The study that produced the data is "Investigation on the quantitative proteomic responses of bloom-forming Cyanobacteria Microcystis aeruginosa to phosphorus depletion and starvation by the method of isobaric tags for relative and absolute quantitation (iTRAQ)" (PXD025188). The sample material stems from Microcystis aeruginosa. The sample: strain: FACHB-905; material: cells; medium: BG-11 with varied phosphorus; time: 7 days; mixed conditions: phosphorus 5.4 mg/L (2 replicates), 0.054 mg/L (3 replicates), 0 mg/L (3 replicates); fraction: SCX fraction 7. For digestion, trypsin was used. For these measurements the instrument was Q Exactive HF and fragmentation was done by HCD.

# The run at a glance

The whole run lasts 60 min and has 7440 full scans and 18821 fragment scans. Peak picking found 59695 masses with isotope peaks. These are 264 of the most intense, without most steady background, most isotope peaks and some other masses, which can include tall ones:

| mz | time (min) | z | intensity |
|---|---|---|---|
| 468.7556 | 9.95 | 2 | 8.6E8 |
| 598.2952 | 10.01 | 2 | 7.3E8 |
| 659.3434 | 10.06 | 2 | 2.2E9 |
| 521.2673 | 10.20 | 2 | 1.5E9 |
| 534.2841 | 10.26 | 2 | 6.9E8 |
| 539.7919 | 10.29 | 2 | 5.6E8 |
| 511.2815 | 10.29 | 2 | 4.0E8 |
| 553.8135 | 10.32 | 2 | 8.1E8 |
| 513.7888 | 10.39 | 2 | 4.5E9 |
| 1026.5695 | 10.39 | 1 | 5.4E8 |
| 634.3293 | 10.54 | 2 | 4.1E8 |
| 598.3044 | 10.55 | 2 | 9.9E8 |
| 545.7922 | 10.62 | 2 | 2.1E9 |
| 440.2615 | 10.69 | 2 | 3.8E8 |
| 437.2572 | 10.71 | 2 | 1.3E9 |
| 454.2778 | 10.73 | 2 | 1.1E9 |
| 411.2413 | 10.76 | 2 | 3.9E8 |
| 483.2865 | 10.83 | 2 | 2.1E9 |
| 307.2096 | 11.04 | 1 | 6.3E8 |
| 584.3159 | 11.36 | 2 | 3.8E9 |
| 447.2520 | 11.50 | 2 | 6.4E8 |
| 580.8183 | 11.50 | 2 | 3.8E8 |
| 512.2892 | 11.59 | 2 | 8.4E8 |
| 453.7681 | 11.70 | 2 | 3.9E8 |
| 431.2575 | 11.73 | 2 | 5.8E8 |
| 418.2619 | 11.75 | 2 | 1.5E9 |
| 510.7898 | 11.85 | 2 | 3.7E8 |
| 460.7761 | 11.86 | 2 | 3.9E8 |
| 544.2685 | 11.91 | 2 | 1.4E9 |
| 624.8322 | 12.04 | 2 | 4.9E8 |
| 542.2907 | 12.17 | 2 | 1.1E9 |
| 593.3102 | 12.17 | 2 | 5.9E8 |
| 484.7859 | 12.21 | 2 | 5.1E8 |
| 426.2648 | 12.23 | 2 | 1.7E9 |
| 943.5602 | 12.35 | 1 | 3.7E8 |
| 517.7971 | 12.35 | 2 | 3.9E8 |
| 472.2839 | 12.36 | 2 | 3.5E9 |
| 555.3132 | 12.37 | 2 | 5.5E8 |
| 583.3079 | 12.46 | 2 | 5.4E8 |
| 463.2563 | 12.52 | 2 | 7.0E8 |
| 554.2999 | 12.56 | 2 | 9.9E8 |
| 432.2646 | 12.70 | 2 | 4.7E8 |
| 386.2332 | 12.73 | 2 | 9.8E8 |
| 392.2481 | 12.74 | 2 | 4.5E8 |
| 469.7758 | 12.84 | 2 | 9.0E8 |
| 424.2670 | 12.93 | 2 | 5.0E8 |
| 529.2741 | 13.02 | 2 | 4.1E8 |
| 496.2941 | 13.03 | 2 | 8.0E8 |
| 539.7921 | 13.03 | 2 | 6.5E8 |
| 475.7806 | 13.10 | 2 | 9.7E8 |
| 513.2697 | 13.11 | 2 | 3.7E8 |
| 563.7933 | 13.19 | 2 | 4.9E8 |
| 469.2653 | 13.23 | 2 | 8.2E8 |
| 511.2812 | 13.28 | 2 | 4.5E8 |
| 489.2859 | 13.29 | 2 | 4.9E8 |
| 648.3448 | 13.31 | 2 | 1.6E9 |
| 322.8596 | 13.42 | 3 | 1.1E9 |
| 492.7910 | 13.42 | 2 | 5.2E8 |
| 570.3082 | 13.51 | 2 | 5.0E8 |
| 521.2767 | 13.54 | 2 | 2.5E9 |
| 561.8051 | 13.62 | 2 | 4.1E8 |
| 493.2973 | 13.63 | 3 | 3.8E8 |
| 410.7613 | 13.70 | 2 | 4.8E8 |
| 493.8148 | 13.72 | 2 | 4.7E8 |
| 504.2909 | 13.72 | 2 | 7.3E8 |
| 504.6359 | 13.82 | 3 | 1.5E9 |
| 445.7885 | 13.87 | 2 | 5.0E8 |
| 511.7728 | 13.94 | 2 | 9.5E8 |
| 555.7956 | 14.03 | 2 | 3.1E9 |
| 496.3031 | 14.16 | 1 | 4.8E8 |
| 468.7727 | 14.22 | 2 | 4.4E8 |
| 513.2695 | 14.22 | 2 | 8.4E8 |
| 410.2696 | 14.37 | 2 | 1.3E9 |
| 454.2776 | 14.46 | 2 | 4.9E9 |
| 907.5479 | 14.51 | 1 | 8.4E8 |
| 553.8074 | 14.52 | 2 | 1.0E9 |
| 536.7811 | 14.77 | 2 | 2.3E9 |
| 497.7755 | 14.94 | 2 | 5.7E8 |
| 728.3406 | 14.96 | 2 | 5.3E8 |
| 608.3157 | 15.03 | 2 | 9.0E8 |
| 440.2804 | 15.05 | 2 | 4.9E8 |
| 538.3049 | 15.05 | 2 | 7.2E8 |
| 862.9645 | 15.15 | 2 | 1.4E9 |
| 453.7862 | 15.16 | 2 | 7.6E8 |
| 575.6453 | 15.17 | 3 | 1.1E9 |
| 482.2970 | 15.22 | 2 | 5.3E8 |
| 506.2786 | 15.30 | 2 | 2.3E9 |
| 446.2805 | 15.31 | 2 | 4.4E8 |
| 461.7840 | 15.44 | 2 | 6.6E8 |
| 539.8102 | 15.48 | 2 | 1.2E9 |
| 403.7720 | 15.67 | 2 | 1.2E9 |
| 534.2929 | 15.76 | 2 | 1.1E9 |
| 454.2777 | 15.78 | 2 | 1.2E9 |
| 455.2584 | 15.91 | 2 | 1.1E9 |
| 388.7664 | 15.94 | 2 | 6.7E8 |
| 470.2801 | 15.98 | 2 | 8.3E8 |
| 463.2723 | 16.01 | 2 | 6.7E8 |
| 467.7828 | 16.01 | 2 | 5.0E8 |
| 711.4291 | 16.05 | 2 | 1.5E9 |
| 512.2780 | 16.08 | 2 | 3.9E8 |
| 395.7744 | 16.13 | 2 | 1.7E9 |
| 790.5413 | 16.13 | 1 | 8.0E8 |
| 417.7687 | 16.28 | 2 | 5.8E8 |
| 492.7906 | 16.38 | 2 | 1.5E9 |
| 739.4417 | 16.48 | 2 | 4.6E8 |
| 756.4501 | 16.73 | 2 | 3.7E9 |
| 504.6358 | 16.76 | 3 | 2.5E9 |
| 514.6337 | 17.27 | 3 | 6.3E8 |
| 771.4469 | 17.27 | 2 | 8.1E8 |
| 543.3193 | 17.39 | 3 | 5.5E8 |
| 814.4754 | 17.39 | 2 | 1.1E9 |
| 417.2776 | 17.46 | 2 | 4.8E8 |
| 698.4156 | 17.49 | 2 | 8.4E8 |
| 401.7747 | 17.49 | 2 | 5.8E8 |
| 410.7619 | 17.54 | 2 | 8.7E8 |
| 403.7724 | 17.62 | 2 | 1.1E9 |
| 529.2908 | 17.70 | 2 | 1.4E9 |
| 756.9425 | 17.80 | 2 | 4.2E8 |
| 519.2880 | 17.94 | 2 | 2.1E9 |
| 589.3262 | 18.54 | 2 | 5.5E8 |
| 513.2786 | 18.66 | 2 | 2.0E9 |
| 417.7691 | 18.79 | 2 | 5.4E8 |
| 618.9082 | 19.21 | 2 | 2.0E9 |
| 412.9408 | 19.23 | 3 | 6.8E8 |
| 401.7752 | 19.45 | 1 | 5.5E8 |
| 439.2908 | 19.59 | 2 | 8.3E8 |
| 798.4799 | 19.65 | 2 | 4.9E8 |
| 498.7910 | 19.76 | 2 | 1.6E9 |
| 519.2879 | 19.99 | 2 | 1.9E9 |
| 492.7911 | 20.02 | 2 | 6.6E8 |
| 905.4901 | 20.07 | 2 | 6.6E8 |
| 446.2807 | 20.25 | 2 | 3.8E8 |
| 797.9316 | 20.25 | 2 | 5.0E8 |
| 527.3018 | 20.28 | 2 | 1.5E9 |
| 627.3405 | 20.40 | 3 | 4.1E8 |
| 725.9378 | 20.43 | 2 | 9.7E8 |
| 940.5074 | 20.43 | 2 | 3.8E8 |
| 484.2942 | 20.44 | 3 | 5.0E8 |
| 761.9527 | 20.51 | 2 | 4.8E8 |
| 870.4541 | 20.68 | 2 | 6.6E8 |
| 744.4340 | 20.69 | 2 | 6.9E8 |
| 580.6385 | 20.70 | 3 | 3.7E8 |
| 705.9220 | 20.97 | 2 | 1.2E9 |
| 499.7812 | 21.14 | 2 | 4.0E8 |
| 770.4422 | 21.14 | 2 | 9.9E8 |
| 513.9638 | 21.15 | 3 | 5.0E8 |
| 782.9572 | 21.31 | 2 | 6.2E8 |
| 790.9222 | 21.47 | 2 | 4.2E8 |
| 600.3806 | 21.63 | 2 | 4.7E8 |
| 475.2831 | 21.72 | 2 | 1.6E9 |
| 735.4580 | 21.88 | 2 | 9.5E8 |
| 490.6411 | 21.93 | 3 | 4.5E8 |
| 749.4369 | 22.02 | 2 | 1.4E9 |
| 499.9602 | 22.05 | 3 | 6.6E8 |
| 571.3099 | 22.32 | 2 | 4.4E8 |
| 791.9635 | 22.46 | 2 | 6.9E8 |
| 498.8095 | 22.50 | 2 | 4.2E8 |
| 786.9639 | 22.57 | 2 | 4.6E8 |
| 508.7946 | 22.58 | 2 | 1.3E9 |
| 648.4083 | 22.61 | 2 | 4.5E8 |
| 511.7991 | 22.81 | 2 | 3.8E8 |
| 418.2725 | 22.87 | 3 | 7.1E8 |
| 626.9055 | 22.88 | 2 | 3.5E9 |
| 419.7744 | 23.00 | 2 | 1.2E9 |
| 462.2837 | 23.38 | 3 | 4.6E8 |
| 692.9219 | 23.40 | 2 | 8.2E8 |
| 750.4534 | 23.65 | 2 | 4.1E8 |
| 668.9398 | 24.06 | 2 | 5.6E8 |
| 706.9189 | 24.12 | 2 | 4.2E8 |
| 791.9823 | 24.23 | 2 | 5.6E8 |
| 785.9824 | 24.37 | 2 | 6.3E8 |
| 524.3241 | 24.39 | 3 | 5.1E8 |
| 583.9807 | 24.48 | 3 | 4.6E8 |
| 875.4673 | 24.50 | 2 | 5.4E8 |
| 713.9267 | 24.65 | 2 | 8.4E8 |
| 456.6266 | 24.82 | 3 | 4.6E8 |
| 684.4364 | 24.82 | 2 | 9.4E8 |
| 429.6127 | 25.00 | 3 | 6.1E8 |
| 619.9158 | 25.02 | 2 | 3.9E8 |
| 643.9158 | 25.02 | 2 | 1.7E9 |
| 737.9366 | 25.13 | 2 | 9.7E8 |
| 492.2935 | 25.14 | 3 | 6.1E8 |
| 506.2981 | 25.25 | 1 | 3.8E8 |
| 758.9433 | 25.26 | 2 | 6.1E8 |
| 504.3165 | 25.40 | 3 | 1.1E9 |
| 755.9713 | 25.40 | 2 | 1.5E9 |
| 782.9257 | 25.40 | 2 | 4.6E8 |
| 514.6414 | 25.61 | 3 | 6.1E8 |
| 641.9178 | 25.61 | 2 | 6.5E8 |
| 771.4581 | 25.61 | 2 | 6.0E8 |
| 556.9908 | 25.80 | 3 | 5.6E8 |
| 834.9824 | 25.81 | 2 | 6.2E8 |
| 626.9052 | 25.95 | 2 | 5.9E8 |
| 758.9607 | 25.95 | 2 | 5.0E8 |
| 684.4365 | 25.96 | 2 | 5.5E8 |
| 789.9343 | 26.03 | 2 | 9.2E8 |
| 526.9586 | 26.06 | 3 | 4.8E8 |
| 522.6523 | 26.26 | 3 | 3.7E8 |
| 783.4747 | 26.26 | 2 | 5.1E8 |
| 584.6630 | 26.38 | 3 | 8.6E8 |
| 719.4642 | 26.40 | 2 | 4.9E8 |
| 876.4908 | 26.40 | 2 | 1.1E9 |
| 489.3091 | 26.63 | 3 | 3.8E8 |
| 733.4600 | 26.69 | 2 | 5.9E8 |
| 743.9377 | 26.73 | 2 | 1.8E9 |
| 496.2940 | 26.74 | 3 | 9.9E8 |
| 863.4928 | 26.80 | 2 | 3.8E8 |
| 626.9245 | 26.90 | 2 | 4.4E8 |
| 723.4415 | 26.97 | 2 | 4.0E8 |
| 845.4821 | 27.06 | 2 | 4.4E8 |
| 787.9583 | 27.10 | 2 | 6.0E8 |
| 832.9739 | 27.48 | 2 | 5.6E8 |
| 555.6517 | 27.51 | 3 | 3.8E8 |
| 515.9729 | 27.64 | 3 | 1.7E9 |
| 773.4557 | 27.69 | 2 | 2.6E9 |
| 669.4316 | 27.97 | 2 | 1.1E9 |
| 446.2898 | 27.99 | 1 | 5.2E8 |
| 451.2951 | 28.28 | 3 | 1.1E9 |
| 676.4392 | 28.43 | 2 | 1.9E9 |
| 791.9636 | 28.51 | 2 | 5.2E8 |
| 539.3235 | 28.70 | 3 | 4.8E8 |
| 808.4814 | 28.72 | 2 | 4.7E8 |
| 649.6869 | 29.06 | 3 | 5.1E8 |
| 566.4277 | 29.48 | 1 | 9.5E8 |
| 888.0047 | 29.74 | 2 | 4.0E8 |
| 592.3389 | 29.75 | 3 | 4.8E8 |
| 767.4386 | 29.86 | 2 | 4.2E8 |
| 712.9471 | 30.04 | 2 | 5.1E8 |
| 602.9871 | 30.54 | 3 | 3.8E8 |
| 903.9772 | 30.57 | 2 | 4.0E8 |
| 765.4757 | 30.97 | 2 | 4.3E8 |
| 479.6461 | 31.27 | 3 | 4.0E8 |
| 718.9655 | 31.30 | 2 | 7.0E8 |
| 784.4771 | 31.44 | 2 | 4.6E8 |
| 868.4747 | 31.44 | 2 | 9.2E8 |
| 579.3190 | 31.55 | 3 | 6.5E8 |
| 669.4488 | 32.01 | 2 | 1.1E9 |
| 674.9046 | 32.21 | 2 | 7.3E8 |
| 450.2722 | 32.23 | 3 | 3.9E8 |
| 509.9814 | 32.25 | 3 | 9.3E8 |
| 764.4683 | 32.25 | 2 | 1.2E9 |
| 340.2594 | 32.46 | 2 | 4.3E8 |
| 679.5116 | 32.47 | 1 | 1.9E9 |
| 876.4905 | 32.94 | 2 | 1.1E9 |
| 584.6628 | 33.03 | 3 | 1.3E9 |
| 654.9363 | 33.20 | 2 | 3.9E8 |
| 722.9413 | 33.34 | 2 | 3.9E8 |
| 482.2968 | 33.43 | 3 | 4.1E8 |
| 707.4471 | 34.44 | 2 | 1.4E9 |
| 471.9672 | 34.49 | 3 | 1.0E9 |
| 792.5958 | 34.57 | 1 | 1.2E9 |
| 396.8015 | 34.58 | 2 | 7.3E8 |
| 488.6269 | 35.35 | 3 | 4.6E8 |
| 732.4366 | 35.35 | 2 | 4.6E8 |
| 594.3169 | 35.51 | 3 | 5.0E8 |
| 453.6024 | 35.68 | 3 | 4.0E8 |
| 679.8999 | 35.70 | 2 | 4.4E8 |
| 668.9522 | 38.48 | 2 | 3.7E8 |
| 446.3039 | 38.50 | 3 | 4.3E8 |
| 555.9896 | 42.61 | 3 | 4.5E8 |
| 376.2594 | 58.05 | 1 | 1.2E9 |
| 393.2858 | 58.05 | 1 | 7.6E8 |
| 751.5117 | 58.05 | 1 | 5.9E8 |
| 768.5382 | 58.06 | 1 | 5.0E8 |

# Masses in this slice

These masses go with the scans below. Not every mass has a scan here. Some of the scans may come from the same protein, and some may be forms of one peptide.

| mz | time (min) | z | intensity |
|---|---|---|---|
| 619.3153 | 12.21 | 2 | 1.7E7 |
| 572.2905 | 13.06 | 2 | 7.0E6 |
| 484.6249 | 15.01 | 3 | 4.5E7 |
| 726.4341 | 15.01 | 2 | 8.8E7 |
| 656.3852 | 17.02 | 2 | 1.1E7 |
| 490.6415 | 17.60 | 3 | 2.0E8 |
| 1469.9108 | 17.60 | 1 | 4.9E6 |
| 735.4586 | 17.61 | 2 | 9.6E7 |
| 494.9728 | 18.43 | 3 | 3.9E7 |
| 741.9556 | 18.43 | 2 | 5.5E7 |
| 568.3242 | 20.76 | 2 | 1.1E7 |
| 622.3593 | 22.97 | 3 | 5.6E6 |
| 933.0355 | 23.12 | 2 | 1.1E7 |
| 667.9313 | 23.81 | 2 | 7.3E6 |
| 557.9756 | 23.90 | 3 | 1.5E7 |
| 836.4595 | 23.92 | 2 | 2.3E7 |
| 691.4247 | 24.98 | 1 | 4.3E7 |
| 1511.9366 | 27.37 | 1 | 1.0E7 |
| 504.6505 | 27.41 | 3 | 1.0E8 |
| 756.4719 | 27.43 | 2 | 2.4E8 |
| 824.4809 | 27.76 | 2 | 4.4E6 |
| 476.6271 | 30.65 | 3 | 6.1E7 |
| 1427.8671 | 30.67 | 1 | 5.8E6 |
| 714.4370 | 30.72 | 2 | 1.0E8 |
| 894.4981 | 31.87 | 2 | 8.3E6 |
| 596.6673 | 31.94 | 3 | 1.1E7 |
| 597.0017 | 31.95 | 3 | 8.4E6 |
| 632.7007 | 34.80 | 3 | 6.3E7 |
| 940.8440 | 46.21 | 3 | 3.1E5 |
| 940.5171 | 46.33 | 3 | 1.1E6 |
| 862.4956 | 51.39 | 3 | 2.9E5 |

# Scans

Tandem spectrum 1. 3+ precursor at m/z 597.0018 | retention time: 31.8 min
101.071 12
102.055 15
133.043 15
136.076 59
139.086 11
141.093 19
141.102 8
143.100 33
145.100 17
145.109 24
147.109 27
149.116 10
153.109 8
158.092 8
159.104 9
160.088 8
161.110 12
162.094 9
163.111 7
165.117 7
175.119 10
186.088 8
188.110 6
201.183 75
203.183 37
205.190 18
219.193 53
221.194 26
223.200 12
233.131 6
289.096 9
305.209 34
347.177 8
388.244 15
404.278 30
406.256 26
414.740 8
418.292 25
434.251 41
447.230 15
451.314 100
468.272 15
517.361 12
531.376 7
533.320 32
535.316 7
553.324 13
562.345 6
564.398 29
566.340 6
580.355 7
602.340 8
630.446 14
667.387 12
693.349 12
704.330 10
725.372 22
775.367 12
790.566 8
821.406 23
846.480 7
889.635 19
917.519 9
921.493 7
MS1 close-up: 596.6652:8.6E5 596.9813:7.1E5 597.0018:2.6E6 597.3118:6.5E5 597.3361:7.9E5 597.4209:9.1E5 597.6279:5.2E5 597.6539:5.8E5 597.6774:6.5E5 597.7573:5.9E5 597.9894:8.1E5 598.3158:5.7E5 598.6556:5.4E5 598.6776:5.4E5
Peak identities: {"451.314": "y1", "564.398": "y2", "434.251": "b1", "533.320": "b2", "693.349": "b3", "821.406": "b4", "406.256": "a1", "101.071": "immonium Q", "102.055": "immonium E", "133.043": "immonium C(cam)", "305.209": "tag ion"}
Suggested sequence: [iTRAQ8plex]-EVC[Carbamidomethyl]QFANALK[iTRAQ8plex] via the M+1 peak 95%
Source protein: Acetyl-coenzyme A synthetase (acsA, B0JJ36)

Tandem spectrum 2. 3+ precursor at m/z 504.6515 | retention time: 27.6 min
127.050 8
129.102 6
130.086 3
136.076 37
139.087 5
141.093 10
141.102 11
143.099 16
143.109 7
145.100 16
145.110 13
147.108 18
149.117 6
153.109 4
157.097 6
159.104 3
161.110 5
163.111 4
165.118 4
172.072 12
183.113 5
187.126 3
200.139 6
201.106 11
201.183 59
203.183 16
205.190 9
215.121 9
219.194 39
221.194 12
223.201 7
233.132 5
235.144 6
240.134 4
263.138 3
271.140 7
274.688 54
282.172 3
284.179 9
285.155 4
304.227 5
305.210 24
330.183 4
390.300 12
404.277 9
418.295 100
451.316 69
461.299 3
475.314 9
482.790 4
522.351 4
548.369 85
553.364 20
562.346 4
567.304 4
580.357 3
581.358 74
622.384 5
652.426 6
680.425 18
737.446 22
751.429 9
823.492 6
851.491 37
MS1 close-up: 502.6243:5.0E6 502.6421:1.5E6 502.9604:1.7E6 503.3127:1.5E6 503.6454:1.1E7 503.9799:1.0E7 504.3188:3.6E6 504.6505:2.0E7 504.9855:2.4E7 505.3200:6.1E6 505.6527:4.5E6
Peak identities: {"451.316": "y1", "548.369": "y2", "274.688": "y2 2+", "418.295": "b1", "581.358": "b2", "680.425": "b3", "737.446": "b4", "851.491": "b5", "390.300": "a1", "553.364": "a2", "652.426": "a3", "823.492": "a5", "129.102": "VG-CO internal", "157.097": "VG internal", "172.072": "GN internal", "235.144": "YV-CO internal", "263.138": "YV internal", "271.140": "VGN internal", "285.155": "GNL internal", "136.076": "immonium Y", "305.210": "tag ion"}
Suggested sequence: [iTRAQ8plex]-LYVGNLPK[iTRAQ8plex] 99%
Source protein: RNA-binding protein (MAE_02510, B0JM56)

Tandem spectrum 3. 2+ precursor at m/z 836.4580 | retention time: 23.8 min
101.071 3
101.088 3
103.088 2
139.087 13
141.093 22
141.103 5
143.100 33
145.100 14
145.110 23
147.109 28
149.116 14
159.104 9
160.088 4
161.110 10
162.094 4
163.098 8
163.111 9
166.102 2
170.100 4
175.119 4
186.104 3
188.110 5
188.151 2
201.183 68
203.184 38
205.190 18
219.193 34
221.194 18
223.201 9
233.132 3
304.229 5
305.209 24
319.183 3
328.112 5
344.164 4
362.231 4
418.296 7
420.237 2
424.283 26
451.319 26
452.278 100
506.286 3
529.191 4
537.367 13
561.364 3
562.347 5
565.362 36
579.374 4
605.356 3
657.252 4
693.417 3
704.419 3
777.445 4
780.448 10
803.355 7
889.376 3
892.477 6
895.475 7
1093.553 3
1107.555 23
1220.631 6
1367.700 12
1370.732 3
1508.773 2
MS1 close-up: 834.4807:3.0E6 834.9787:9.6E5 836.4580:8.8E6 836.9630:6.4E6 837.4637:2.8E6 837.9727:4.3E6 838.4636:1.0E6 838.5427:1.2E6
Peak identities: {"451.319": "y1", "579.374": "y2", "693.417": "y3", "780.448": "y4", "895.475": "y5", "1107.555": "y7", "1220.631": "y8", "452.278": "b1", "565.362": "b2", "777.445": "b4", "892.477": "b5", "1093.553": "b7", "561.364": "y2-H2O", "562.347": "y2-NH3", "424.283": "a1", "537.367": "a2", "328.112": "PDD internal", "101.071": "immonium Q", "305.209": "tag ion"}
Suggested sequence: [iTRAQ8plex]-FLPDDSNQK[iTRAQ8plex] 99%
Source protein: Phytase-like domain-containing protein (MAE_59000, B0JJ14)

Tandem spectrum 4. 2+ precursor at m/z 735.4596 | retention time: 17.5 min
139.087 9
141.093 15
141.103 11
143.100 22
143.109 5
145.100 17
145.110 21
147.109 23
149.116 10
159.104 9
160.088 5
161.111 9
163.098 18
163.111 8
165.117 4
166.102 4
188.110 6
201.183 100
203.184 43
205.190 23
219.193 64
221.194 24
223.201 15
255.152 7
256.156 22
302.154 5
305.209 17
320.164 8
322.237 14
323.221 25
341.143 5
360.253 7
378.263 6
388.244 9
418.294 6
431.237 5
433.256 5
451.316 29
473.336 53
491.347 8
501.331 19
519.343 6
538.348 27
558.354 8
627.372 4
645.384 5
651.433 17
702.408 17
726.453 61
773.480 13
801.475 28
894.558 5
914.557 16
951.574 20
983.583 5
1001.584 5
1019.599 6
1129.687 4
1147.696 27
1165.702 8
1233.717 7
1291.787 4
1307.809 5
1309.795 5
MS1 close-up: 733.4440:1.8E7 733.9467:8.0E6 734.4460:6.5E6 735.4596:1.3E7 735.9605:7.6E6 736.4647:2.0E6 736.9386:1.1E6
Peak identities: {"451.316": "y1", "538.348": "y2", "651.433": "y3", "894.558": "y6", "951.574": "y7", "519.343": "b2", "1019.599": "b8", "501.331": "b2-H2O", "558.354": "b3-H2O", "645.384": "b4-H2O", "702.408": "b5-H2O", "801.475": "b6-H2O", "914.557": "b7-H2O", "1001.584": "b8-H2O", "378.263": "a1", "491.347": "a2", "726.453": "precursor-H2O 2+", "305.209": "tag ion"}
Suggested sequence: [iTRAQ8plex]-TIGSGVISK[iTRAQ8plex] 99%
Source protein: Elongation factor Tu (tuf, B0JSE0)

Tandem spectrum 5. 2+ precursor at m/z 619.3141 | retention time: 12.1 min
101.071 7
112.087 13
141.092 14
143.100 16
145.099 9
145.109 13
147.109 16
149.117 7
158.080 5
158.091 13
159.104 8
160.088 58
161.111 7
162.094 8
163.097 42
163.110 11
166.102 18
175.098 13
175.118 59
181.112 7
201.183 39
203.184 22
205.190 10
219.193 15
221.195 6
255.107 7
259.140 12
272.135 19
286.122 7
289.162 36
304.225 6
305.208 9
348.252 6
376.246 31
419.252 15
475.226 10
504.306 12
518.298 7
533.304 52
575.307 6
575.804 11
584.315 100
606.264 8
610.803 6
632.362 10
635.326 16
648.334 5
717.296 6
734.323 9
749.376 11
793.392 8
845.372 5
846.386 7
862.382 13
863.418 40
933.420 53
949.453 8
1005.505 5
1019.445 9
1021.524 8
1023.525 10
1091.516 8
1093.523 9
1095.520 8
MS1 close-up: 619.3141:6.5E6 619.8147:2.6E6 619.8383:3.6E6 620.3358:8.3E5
Peak identities: {"175.118": "y1", "289.162": "y2", "475.226": "y4", "606.264": "y5", "734.323": "y6", "862.382": "y7", "376.246": "b1", "504.306": "b2", "632.362": "b3", "949.453": "b6", "158.091": "y1-NH3", "272.135": "y2-NH3", "717.296": "y6-NH3", "348.252": "a1", "610.803": "precursor-NH3 2+", "101.071": "immonium Q", "112.087": "immonium R-NH3"}
Suggested sequence: [iTRAQ8plex]-AQQMGENR 99%
Source protein: Zinc-ribbon domain-containing protein (MAE_54080, B0JGG4)

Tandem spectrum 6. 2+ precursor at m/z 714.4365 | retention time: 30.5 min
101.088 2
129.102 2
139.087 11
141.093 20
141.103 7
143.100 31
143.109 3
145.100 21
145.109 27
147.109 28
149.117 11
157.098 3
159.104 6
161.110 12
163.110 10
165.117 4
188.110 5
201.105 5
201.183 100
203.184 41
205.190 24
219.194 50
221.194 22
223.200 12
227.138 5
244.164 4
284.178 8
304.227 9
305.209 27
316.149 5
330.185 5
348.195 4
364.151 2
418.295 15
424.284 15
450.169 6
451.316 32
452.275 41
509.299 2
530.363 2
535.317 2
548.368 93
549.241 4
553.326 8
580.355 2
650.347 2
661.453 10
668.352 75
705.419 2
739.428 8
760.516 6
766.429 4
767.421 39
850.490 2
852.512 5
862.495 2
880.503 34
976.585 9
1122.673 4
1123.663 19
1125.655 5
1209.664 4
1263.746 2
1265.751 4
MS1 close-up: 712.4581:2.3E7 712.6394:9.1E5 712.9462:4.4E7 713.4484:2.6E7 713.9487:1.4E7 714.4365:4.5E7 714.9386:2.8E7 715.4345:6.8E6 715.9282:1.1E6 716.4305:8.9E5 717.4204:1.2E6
Peak identities: {"451.316": "y1", "548.368": "y2", "661.453": "y3", "760.516": "y4", "976.585": "y6", "452.275": "b1", "553.326": "b2", "668.352": "b3", "767.421": "b4", "880.503": "b5", "535.317": "b2-H2O", "650.347": "b3-H2O", "862.495": "b5-H2O", "424.284": "a1", "739.428": "a4", "852.512": "a5", "316.149": "TDV internal", "305.209": "tag ion"}
Suggested sequence: [iTRAQ8plex]-FTDVLPK[iTRAQ8plex] 99%
Source protein: Acetyl-coenzyme A synthetase (acsA, B0JJ36)

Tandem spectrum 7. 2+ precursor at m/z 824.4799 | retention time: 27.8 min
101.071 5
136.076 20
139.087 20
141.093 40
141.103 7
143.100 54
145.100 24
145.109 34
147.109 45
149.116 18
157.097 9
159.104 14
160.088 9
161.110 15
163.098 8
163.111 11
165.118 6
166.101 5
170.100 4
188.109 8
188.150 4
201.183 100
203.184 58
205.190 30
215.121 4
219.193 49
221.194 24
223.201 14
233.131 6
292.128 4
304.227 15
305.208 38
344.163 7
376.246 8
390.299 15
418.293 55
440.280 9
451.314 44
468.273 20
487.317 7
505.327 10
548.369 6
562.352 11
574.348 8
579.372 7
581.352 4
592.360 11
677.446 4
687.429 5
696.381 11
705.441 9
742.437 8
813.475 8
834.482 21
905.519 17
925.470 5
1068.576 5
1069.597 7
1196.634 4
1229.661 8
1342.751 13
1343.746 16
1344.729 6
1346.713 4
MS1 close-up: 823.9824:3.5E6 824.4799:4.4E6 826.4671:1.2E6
Peak identities: {"451.314": "y1", "579.372": "y2", "742.437": "y3", "813.475": "y4", "1229.661": "y8", "418.293": "b1", "505.327": "b2", "592.360": "b3", "705.441": "b4", "834.482": "b5", "905.519": "b6", "1068.576": "b7", "1196.634": "b8", "562.352": "y2-NH3", "487.317": "b2-H2O", "574.348": "b3-H2O", "687.429": "b4-H2O", "390.299": "a1", "677.446": "a4", "101.071": "immonium Q", "136.076": "immonium Y", "305.208": "tag ion"}
Suggested sequence: [iTRAQ8plex]-ISSLEAYQK[iTRAQ8plex] via the M+1 peak 99%
Source protein: Isopropylmalate/homocitrate/citramalate synthase (MAE_31400, B0JLD8)

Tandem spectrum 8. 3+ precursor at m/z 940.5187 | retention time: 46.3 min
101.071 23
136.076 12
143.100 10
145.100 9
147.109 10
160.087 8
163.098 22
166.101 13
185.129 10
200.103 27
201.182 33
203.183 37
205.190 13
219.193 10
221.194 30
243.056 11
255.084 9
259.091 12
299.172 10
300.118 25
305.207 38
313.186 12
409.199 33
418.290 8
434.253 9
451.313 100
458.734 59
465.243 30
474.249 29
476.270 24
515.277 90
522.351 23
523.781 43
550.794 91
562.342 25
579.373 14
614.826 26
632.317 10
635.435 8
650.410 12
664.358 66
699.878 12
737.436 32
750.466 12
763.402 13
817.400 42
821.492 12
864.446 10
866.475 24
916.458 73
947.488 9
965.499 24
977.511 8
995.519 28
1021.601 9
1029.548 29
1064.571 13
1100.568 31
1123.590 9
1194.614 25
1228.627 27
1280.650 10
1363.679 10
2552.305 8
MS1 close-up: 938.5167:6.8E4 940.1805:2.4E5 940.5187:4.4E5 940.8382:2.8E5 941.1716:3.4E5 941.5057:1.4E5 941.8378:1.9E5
Peak identities: {"451.313": "y1", "579.373": "y2", "650.410": "y3", "737.436": "y4", "866.475": "y5", "995.519": "y6", "1123.590": "y7", "1194.614": "y8", "476.270": "b2", "817.400": "b5", "916.458": "b6", "1029.548": "b7", "1100.568": "b8", "1228.627": "b9", "562.342": "y2-NH3", "977.511": "y6-H2O", "313.186": "LAQ internal", "305.207": "tag ion"}
Suggested sequence: [iTRAQ8plex]-GNPEDVLAQVALLAQEESAQK[iTRAQ8plex] via the M+1 peak 99%
Source protein: ATP phosphoribosyltransferase regulatory subunit (hisZ, B0JS32)

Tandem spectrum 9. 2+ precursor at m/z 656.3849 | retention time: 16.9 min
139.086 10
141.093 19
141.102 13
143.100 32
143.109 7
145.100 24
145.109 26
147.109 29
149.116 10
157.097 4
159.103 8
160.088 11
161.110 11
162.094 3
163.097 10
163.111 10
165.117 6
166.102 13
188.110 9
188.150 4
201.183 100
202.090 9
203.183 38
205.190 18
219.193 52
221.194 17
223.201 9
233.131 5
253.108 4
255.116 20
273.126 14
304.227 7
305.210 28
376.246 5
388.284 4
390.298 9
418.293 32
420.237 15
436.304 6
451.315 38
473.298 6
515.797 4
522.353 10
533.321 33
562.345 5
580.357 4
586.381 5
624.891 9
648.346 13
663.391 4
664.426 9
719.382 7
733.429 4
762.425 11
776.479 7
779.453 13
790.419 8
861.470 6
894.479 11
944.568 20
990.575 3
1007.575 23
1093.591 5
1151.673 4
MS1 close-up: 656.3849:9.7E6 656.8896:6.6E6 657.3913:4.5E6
Peak identities: {"451.315": "y1", "522.353": "y2", "664.426": "y4", "779.453": "y5", "894.479": "y6", "418.293": "b1", "533.321": "b2", "648.346": "b3", "719.382": "b4", "790.419": "b5", "762.425": "y5-NH3", "390.298": "a1", "305.210": "tag ion"}
Suggested sequence: [iTRAQ8plex]-LN[Deamidated]DAAAK[iTRAQ8plex] 99%
Source protein: Acetyl-coenzyme A synthetase (acsA, B0JJ36)

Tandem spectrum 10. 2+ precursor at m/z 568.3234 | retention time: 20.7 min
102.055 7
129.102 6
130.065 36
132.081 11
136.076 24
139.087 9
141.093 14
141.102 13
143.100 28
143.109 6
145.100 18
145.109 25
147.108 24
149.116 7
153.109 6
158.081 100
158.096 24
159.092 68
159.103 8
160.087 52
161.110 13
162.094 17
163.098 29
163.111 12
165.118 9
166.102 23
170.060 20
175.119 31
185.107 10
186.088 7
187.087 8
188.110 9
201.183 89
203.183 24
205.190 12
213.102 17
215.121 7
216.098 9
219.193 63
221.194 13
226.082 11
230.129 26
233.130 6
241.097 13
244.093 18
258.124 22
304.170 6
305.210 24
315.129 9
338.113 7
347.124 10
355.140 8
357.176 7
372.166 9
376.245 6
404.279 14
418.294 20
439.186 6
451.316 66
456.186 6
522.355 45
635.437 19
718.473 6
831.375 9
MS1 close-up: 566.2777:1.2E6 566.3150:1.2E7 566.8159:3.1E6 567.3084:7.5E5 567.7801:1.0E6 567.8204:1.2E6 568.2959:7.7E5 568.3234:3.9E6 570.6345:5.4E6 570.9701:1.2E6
Peak identities: {"451.316": "y1", "522.355": "y2", "635.437": "y3", "258.124": "b2", "372.166": "b3", "355.140": "b3-NH3", "230.129": "a2", "315.129": "ANE internal", "357.176": "NEL internal", "102.055": "immonium E", "159.092": "immonium W", "305.210": "tag ion"}
Suggested sequence: WANELAK[iTRAQ8plex] 98%
Source protein: RNA-binding protein (MAE_02510, B0JM56)

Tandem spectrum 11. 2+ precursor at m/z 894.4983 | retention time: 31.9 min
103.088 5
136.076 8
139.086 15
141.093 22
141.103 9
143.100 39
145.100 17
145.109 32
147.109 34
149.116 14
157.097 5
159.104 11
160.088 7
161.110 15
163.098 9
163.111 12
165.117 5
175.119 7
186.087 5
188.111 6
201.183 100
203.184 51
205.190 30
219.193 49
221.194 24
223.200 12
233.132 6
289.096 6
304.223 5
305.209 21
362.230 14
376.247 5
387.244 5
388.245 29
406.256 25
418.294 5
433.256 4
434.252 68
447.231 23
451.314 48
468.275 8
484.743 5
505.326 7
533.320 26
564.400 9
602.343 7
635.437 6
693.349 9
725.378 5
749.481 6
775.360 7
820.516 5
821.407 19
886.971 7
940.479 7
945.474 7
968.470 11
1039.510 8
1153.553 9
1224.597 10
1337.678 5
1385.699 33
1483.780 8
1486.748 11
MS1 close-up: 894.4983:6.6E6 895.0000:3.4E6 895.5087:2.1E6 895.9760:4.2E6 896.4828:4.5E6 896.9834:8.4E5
Peak identities: {"451.314": "y1", "564.400": "y2", "635.437": "y3", "749.481": "y4", "820.516": "y5", "434.252": "b1", "533.320": "b2", "693.349": "b3", "821.407": "b4", "968.470": "b5", "1039.510": "b6", "1153.553": "b7", "1224.597": "b8", "1337.678": "b9", "406.256": "a1", "505.326": "a2", "940.479": "a5", "305.209": "tag ion"}
Suggested sequence: [iTRAQ8plex]-EVC[Carbamidomethyl]QFANALK[iTRAQ8plex] 99%
Source protein: Acetyl-coenzyme A synthetase (acsA, B0JJ36)

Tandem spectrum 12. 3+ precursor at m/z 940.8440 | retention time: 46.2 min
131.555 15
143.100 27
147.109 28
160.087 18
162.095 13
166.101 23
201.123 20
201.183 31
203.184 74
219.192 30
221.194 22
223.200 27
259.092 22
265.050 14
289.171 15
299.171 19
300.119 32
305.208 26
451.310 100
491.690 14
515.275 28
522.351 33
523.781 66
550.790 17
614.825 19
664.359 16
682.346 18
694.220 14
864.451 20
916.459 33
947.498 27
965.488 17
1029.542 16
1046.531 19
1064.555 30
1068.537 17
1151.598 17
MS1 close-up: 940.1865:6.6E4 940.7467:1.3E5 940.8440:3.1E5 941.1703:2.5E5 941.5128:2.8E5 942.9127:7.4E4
Peak identities: {"451.310": "y1", "916.459": "b6", "1029.542": "b7"}
Suggested sequence: [iTRAQ8plex]-GNPEDVLAQVALLAQEESAQ[Deamidated]K[iTRAQ8plex] via the M+1 peak 20%; alternatively [iTRAQ8plex]-GNPEDVLAQVALLAQEESAQK[iTRAQ8plex] via the M+2 peak 20%; alternatively [iTRAQ8plex]-GNPEDVLAQVALLAQ[Deamidated]EESAQK[iTRAQ8plex] via the M+1 peak 15%
Source protein: ATP phosphoribosyltransferase regulatory subunit (hisZ, B0JS32), if the peptide is right

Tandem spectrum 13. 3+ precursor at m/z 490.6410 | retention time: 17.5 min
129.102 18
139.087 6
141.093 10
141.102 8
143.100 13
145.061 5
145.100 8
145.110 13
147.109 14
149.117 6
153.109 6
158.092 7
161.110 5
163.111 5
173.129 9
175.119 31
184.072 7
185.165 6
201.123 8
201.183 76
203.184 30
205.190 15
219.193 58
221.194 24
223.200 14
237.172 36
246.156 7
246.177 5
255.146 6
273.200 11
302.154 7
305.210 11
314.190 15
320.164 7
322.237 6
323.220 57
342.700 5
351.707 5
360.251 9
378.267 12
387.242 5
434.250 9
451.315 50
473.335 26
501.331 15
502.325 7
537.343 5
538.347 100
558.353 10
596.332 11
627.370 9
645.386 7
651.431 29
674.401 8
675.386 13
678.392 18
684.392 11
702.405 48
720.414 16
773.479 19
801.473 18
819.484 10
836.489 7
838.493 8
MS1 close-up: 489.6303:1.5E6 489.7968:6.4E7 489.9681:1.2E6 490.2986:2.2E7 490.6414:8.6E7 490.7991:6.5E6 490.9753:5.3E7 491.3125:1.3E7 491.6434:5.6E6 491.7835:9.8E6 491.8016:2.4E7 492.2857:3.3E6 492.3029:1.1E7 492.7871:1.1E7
Same neutral mass as scan 4, at another charge and at about the same time. The peaks in common include scan 4's y1, y2 and y3.
Peak identities: {"451.315": "y1", "538.347": "y2", "651.431": "y3", "720.414": "b5", "819.484": "b6", "501.331": "b2-H2O", "558.353": "b3-H2O", "645.386": "b4-H2O", "702.405": "b5-H2O", "801.473": "b6-H2O", "378.267": "a1", "305.210": "tag ion"}
Suggested sequence: [iTRAQ8plex]-TIGSGVISK[iTRAQ8plex] 98%
Source protein: Elongation factor Tu (tuf, B0JSE0)

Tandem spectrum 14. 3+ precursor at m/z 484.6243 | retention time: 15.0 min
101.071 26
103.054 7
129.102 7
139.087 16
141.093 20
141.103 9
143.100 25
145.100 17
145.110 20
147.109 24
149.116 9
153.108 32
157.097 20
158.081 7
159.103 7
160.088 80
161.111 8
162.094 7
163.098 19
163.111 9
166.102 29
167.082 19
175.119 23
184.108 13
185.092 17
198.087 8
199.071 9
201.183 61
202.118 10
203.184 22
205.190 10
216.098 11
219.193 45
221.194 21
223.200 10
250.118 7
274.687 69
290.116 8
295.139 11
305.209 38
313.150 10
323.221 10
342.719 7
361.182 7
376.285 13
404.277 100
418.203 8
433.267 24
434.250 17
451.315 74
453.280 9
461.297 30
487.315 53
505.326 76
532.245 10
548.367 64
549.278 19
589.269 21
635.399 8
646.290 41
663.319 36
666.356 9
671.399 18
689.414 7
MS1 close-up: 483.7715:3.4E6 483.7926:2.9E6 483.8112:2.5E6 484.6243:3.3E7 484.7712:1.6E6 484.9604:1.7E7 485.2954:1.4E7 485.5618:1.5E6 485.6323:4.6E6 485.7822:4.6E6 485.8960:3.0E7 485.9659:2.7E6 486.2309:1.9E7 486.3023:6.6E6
Peak identities: {"451.315": "y1", "548.367": "y2", "274.687": "y2 2+", "635.399": "y3", "404.277": "b1", "505.326": "b2", "689.414": "b4", "487.315": "b2-H2O", "671.399": "b4-H2O", "376.285": "a1", "295.139": "PSQ-H2O internal", "313.150": "PSQ internal", "101.071": "immonium Q", "305.209": "tag ion"}
Suggested sequence: [iTRAQ8plex]-VTPSQSPK[iTRAQ8plex] 99%
Source protein: Ycf66 family protein (MAE_25270, B0JI51)

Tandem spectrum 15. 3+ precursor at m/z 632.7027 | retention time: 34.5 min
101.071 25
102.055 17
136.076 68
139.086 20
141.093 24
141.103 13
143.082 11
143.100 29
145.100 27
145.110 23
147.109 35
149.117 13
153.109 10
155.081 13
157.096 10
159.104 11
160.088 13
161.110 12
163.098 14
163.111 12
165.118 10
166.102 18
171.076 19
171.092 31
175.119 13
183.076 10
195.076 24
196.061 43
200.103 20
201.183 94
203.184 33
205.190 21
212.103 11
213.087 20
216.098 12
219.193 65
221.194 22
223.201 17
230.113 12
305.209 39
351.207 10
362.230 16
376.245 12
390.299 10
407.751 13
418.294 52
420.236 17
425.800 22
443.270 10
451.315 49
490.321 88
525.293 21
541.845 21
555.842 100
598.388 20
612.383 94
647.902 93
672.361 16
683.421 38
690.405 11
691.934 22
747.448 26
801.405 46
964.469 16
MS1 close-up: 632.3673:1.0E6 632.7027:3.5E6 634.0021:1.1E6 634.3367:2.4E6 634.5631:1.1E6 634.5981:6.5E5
Peak identities: {"230.113": "y2", "418.294": "b1", "425.800": "b2 2+", "490.321": "b3 2+", "555.842": "b4 2+", "612.383": "b5 2+", "647.902": "b6 2+", "683.421": "b7 2+", "747.448": "b8 2+", "212.103": "y2-H2O", "213.087": "y2-NH3", "390.299": "a1", "101.071": "immonium Q", "102.055": "immonium E", "305.209": "tag ion"}
Suggested sequence: [iTRAQ8plex]-LK[iTRAQ8plex]EMLAAQATNP via the M+1 peak 99%
Source protein: RNA-binding protein (MAE_02510, B0JM56)

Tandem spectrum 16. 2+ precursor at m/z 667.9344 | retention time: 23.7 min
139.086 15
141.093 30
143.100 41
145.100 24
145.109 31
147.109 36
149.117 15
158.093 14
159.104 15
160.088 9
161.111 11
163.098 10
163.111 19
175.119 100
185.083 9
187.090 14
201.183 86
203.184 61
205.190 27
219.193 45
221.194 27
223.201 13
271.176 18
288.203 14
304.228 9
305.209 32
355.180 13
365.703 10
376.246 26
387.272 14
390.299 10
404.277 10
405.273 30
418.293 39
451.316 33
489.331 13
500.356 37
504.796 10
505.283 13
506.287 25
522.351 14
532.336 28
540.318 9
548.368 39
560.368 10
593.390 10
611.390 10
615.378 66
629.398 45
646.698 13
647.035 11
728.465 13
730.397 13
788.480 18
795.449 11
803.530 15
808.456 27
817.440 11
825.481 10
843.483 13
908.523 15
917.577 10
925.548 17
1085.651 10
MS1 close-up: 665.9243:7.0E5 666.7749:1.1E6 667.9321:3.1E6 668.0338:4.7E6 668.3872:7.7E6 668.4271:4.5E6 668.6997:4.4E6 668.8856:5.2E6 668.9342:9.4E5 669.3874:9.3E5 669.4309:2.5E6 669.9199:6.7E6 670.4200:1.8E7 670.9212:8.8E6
Peak identities: {"451.316": "y1", "522.351": "y2", "593.390": "y3", "803.530": "y5", "917.577": "y6", "418.293": "b1", "532.336": "b2", "629.398": "b3", "611.390": "b3-H2O", "390.299": "a1", "305.209": "tag ion"}
Suggested sequence: [iTRAQ8plex]-INPLAAK[iTRAQ8plex] 85%
Source protein: Cobalt-chelatase subunit (cobN, B0JT91)

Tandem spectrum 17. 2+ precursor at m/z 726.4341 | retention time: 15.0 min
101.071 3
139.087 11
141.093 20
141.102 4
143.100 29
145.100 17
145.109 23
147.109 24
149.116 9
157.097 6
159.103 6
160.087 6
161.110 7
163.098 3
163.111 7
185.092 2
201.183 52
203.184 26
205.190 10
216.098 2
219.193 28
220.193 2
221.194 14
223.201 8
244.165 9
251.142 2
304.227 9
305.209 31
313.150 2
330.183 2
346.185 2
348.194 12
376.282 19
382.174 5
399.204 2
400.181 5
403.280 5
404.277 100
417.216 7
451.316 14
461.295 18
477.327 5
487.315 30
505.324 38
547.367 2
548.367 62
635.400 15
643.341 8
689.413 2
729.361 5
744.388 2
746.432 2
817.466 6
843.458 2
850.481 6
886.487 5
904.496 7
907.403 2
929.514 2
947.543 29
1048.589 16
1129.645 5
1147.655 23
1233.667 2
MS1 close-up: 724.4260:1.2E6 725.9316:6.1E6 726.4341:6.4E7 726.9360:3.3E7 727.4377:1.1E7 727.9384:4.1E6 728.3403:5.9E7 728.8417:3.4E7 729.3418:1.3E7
Same neutral mass as scan 14, in a different charge state and at about the same time. Shared peaks include scan 14's b1, b2, b4, y1, y2 and y3.
Peak identities: {"451.316": "y1", "548.367": "y2", "635.400": "y3", "850.481": "y5", "947.543": "y6", "1048.589": "y7", "404.277": "b1", "505.324": "b2", "689.413": "b4", "817.466": "b5", "904.496": "b6", "746.432": "y4-NH3", "929.514": "y6-H2O", "487.315": "b2-H2O", "886.487": "b6-H2O", "376.282": "a1", "477.327": "a2", "157.097": "PS-CO internal", "185.092": "PS internal", "216.098": "SQ internal", "313.150": "PSQ internal", "400.181": "PSQS internal", "101.071": "immonium Q", "305.209": "tag ion"}
Suggested sequence: [iTRAQ8plex]-VTPSQSPK[iTRAQ8plex] 99%
Source protein: Ycf66 family protein (MAE_25270, B0JI51)

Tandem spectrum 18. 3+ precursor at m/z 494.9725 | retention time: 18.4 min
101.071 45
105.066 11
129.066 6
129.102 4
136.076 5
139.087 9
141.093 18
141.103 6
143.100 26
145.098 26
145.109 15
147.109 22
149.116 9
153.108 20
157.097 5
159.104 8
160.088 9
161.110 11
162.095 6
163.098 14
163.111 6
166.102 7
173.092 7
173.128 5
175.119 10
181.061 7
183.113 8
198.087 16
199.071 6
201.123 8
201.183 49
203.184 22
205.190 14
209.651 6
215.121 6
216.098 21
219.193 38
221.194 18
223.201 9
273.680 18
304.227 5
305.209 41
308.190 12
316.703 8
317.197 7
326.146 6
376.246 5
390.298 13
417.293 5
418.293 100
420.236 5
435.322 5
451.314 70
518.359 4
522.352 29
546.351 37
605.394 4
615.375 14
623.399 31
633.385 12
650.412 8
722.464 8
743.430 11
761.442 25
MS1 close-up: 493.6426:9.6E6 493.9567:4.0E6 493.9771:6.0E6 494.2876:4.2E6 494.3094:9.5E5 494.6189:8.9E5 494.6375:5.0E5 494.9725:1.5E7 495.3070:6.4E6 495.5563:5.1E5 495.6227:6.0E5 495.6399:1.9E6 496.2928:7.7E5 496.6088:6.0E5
Peak identities: {"451.314": "y1", "522.352": "y2", "623.399": "y3", "722.464": "y4", "418.293": "b1", "546.351": "b2", "633.385": "b3", "761.442": "b4", "615.375": "b3-H2O", "743.430": "b4-H2O", "390.298": "a1", "518.359": "a2", "605.394": "a3", "101.071": "immonium Q", "305.209": "tag ion"}
Suggested sequence: [iTRAQ8plex]-IQSQVTAK[iTRAQ8plex] 99%
Source protein: Zinc-ribbon domain-containing protein (MAE_54080, B0JGG4)

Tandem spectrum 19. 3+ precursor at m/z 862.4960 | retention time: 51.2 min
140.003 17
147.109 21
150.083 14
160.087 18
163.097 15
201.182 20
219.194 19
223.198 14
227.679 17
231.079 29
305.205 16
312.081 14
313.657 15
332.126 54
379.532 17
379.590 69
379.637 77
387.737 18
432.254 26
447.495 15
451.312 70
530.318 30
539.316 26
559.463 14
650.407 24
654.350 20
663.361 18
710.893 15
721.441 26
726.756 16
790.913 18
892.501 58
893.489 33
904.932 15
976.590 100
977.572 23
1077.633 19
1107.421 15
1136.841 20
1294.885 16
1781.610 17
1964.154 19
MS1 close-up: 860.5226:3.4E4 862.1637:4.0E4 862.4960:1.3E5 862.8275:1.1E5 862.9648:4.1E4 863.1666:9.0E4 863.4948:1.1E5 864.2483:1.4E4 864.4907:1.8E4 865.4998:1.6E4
Peak identities: {"451.312": "y1", "650.407": "y3", "892.501": "y6", "721.441": "b4", "976.590": "b7", "1077.633": "b8"}
Suggested sequence: [iTRAQ8plex]-TTLTAAITM[Oxidation]TLAALGNAQAK[iTRAQ8plex] 90%
Source protein: Elongation factor Tu (tuf, B0JSE0)

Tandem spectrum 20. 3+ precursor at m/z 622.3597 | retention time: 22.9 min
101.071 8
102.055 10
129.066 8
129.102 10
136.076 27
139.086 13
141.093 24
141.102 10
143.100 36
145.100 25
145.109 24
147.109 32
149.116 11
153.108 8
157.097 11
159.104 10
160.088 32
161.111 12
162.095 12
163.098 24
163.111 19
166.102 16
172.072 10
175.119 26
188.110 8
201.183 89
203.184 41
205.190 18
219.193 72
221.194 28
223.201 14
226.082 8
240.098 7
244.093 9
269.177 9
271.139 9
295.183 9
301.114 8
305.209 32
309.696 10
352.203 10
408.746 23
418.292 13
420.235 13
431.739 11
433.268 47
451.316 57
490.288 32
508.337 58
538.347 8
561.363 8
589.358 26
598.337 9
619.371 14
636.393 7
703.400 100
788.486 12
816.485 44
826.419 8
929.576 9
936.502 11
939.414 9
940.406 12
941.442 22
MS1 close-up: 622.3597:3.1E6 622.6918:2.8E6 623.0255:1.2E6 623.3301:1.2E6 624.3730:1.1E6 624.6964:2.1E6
Peak identities: {"451.316": "y1", "508.337": "y2", "636.393": "y3", "936.502": "y6", "433.268": "b1", "490.288": "b2", "589.358": "b3", "703.400": "b4", "816.485": "b5", "929.576": "b6", "619.371": "y3-NH3", "561.363": "a3", "788.486": "a5", "271.139": "GVN internal", "301.114": "GNE internal", "101.071": "immonium Q", "102.055": "immonium E", "305.209": "tag ion"}
Suggested sequence: [iTRAQ8plex]-QGVNILGNEQGK[iTRAQ8plex] 99%
Source protein: Zinc-ribbon domain-containing protein (MAE_54080, B0JGG4)

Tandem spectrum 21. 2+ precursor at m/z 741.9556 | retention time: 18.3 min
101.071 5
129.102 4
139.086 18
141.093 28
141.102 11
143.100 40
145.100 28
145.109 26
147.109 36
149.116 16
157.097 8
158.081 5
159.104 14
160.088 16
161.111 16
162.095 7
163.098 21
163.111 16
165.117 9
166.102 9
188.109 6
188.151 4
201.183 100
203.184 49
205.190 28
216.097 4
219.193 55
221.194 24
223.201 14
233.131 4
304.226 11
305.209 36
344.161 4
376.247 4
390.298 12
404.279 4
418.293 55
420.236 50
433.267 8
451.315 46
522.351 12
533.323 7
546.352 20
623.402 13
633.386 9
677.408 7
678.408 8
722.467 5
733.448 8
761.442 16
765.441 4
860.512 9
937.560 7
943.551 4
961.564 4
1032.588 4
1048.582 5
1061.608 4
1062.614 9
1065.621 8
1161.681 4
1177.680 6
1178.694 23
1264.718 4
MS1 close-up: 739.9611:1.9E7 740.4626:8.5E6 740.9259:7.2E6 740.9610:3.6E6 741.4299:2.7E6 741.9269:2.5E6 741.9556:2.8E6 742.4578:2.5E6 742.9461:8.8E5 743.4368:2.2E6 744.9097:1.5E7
The same neutral mass as scan 18, in a different charge state and at about the same time. Recurring here: that scan's b1, b2, b3, b4, y1, y2, y3 and y4.
Peak identities: {"451.315": "y1", "522.351": "y2", "623.402": "y3", "722.467": "y4", "937.560": "y6", "1065.621": "y7", "533.323": "y7 2+", "418.293": "b1", "546.352": "b2", "633.386": "b3", "761.442": "b4", "860.512": "b5", "961.564": "b6", "1032.588": "b7", "1048.582": "y7-NH3", "943.551": "b6-H2O", "390.298": "a1", "733.448": "precursor-NH3 2+", "101.071": "immonium Q", "305.209": "tag ion"}
Suggested sequence: [iTRAQ8plex]-IQSQVTAK[iTRAQ8plex] 99%
Source protein: Zinc-ribbon domain-containing protein (MAE_54080, B0JGG4)

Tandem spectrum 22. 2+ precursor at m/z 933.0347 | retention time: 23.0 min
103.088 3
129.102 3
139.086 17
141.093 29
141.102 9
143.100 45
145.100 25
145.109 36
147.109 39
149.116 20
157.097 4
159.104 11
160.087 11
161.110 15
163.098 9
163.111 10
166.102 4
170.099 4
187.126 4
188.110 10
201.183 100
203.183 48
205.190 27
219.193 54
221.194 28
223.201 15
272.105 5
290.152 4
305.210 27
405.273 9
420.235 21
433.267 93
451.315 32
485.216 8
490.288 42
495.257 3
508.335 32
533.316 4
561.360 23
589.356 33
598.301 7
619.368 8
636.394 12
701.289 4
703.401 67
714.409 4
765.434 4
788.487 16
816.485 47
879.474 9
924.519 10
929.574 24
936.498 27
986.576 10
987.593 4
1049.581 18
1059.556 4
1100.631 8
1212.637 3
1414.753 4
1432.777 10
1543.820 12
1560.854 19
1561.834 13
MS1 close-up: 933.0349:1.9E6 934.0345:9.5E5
The same neutral mass as scan 20, at another charge and at about the same time. The peaks in common include scan 20's b3, b4, b5, b6, y1, y2, y3 and y6.
Peak identities: {"451.315": "y1", "508.335": "y2", "636.394": "y3", "765.434": "y4", "879.474": "y5", "936.498": "y6", "1049.581": "y7", "1432.777": "y11", "433.267": "b1", "490.288": "b2", "589.356": "b3", "703.401": "b4", "816.485": "b5", "929.574": "b6", "986.576": "b7", "1100.631": "b8", "1414.753": "b11", "619.368": "y3-NH3", "1212.637": "b9-NH3", "405.273": "a1", "561.360": "a3", "788.487": "a5", "924.519": "precursor-NH3 2+", "129.102": "GV-CO internal", "157.097": "GV internal", "305.210": "tag ion"}
Suggested sequence: [iTRAQ8plex]-QGVNILGNEQGK[iTRAQ8plex] 99%
Source protein: Zinc-ribbon domain-containing protein (MAE_54080, B0JGG4)

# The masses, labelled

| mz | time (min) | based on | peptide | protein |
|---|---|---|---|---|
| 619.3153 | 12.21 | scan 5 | [iTRAQ8plex]-AQQMGENR | Zinc-ribbon domain-containing protein (B0JGG4) |
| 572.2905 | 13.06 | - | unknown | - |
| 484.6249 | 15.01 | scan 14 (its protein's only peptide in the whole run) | [iTRAQ8plex]-VTPSQSPK[iTRAQ8plex] | Ycf66 family protein (B0JI51) (rests on one peptide) |
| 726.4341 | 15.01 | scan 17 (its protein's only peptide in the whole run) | [iTRAQ8plex]-VTPSQSPK[iTRAQ8plex] | Ycf66 family protein (B0JI51) (rests on one peptide) |
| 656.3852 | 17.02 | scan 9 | [iTRAQ8plex]-LN[Deamidated]DAAAK[iTRAQ8plex] | acsA |
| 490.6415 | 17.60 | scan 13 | [iTRAQ8plex]-TIGSGVISK[iTRAQ8plex] | tuf |
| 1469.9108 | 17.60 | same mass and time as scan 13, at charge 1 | [iTRAQ8plex]-TIGSGVISK[iTRAQ8plex] | tuf |
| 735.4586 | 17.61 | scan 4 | [iTRAQ8plex]-TIGSGVISK[iTRAQ8plex] | tuf |
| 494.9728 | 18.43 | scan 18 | [iTRAQ8plex]-IQSQVTAK[iTRAQ8plex] | Zinc-ribbon domain-containing protein (B0JGG4) |
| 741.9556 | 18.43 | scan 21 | [iTRAQ8plex]-IQSQVTAK[iTRAQ8plex] | Zinc-ribbon domain-containing protein (B0JGG4) |
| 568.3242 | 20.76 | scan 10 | WANELAK[iTRAQ8plex] | RNA-binding protein (B0JM56) |
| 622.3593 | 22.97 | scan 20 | [iTRAQ8plex]-QGVNILGNEQGK[iTRAQ8plex] | Zinc-ribbon domain-containing protein (B0JGG4) |
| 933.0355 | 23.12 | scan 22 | [iTRAQ8plex]-QGVNILGNEQGK[iTRAQ8plex] | Zinc-ribbon domain-containing protein (B0JGG4) |
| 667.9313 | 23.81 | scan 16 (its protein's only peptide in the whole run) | [iTRAQ8plex]-INPLAAK[iTRAQ8plex] | cobN (rests on one peptide) |
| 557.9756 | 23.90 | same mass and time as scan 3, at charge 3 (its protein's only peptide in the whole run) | [iTRAQ8plex]-FLPDDSNQK[iTRAQ8plex] | Phytase-like domain-containing protein (B0JJ14) (rests on one peptide) |
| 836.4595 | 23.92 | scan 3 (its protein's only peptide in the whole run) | [iTRAQ8plex]-FLPDDSNQK[iTRAQ8plex] | Phytase-like domain-containing protein (B0JJ14) (rests on one peptide) |
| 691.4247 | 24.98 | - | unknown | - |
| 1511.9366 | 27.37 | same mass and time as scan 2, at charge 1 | [iTRAQ8plex]-LYVGNLPK[iTRAQ8plex] | RNA-binding protein (B0JM56) |
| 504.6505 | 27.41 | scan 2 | [iTRAQ8plex]-LYVGNLPK[iTRAQ8plex] | RNA-binding protein (B0JM56) |
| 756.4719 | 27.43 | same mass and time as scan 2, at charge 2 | [iTRAQ8plex]-LYVGNLPK[iTRAQ8plex] | RNA-binding protein (B0JM56) |
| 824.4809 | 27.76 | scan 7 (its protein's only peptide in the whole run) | [iTRAQ8plex]-ISSLEAYQK[iTRAQ8plex] via the M+1 peak | Isopropylmalate/homocitrate/citramalate synthase (B0JLD8) (rests on one peptide) |
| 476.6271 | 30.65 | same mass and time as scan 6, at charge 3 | [iTRAQ8plex]-FTDVLPK[iTRAQ8plex] | acsA |
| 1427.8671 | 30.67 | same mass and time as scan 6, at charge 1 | [iTRAQ8plex]-FTDVLPK[iTRAQ8plex] | acsA |
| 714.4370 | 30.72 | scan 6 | [iTRAQ8plex]-FTDVLPK[iTRAQ8plex] | acsA |
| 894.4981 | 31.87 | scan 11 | [iTRAQ8plex]-EVC[Carbamidomethyl]QFANALK[iTRAQ8plex] | acsA |
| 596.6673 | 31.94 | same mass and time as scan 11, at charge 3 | [iTRAQ8plex]-EVC[Carbamidomethyl]QFANALK[iTRAQ8plex] | acsA |
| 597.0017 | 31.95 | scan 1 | [iTRAQ8plex]-EVC[Carbamidomethyl]QFANALK[iTRAQ8plex] via the M+1 peak | acsA |
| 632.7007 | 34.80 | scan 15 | [iTRAQ8plex]-LK[iTRAQ8plex]EMLAAQATNP via the M+1 peak | RNA-binding protein (B0JM56) |
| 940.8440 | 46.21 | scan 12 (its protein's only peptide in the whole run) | [iTRAQ8plex]-GNPEDVLAQVALLAQEESAQ[Deamidated]K[iTRAQ8plex] via the M+1 peak (only a guess) | hisZ, if the peptide is right (rests on one peptide) |
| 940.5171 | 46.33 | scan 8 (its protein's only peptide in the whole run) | [iTRAQ8plex]-GNPEDVLAQVALLAQEESAQK[iTRAQ8plex] via the M+1 peak | hisZ (rests on one peptide) |
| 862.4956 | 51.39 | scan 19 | [iTRAQ8plex]-TTLTAAITM[Oxidation]TLAALGNAQAK[iTRAQ8plex] | tuf |

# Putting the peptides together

- Scans 1, 6, 9 and 11: 3 peptides of Acetyl-coenzyme A synthetase (acsA, B0JJ36). These scans cover residues 123-132, 182-188 and 610-616 of its 656 residues.
- Scans 2, 10 and 15: 3 peptides of RNA-binding protein (MAE_02510, B0JM56). These scans cover residues 5-12 and 157-175 of its 175 residues.
- Scans 4, 13 and 19: 2 peptides of Elongation factor Tu (tuf, B0JSE0). These scans cover residues 26-45 and 398-406 of its 409 residues.
- Scans 5, 18, 20, 21 and 22: 3 peptides of Zinc-ribbon domain-containing protein (MAE_54080, B0JGG4). These scans cover residues 424-435, 878-885 and 973-980 of its 1078 residues.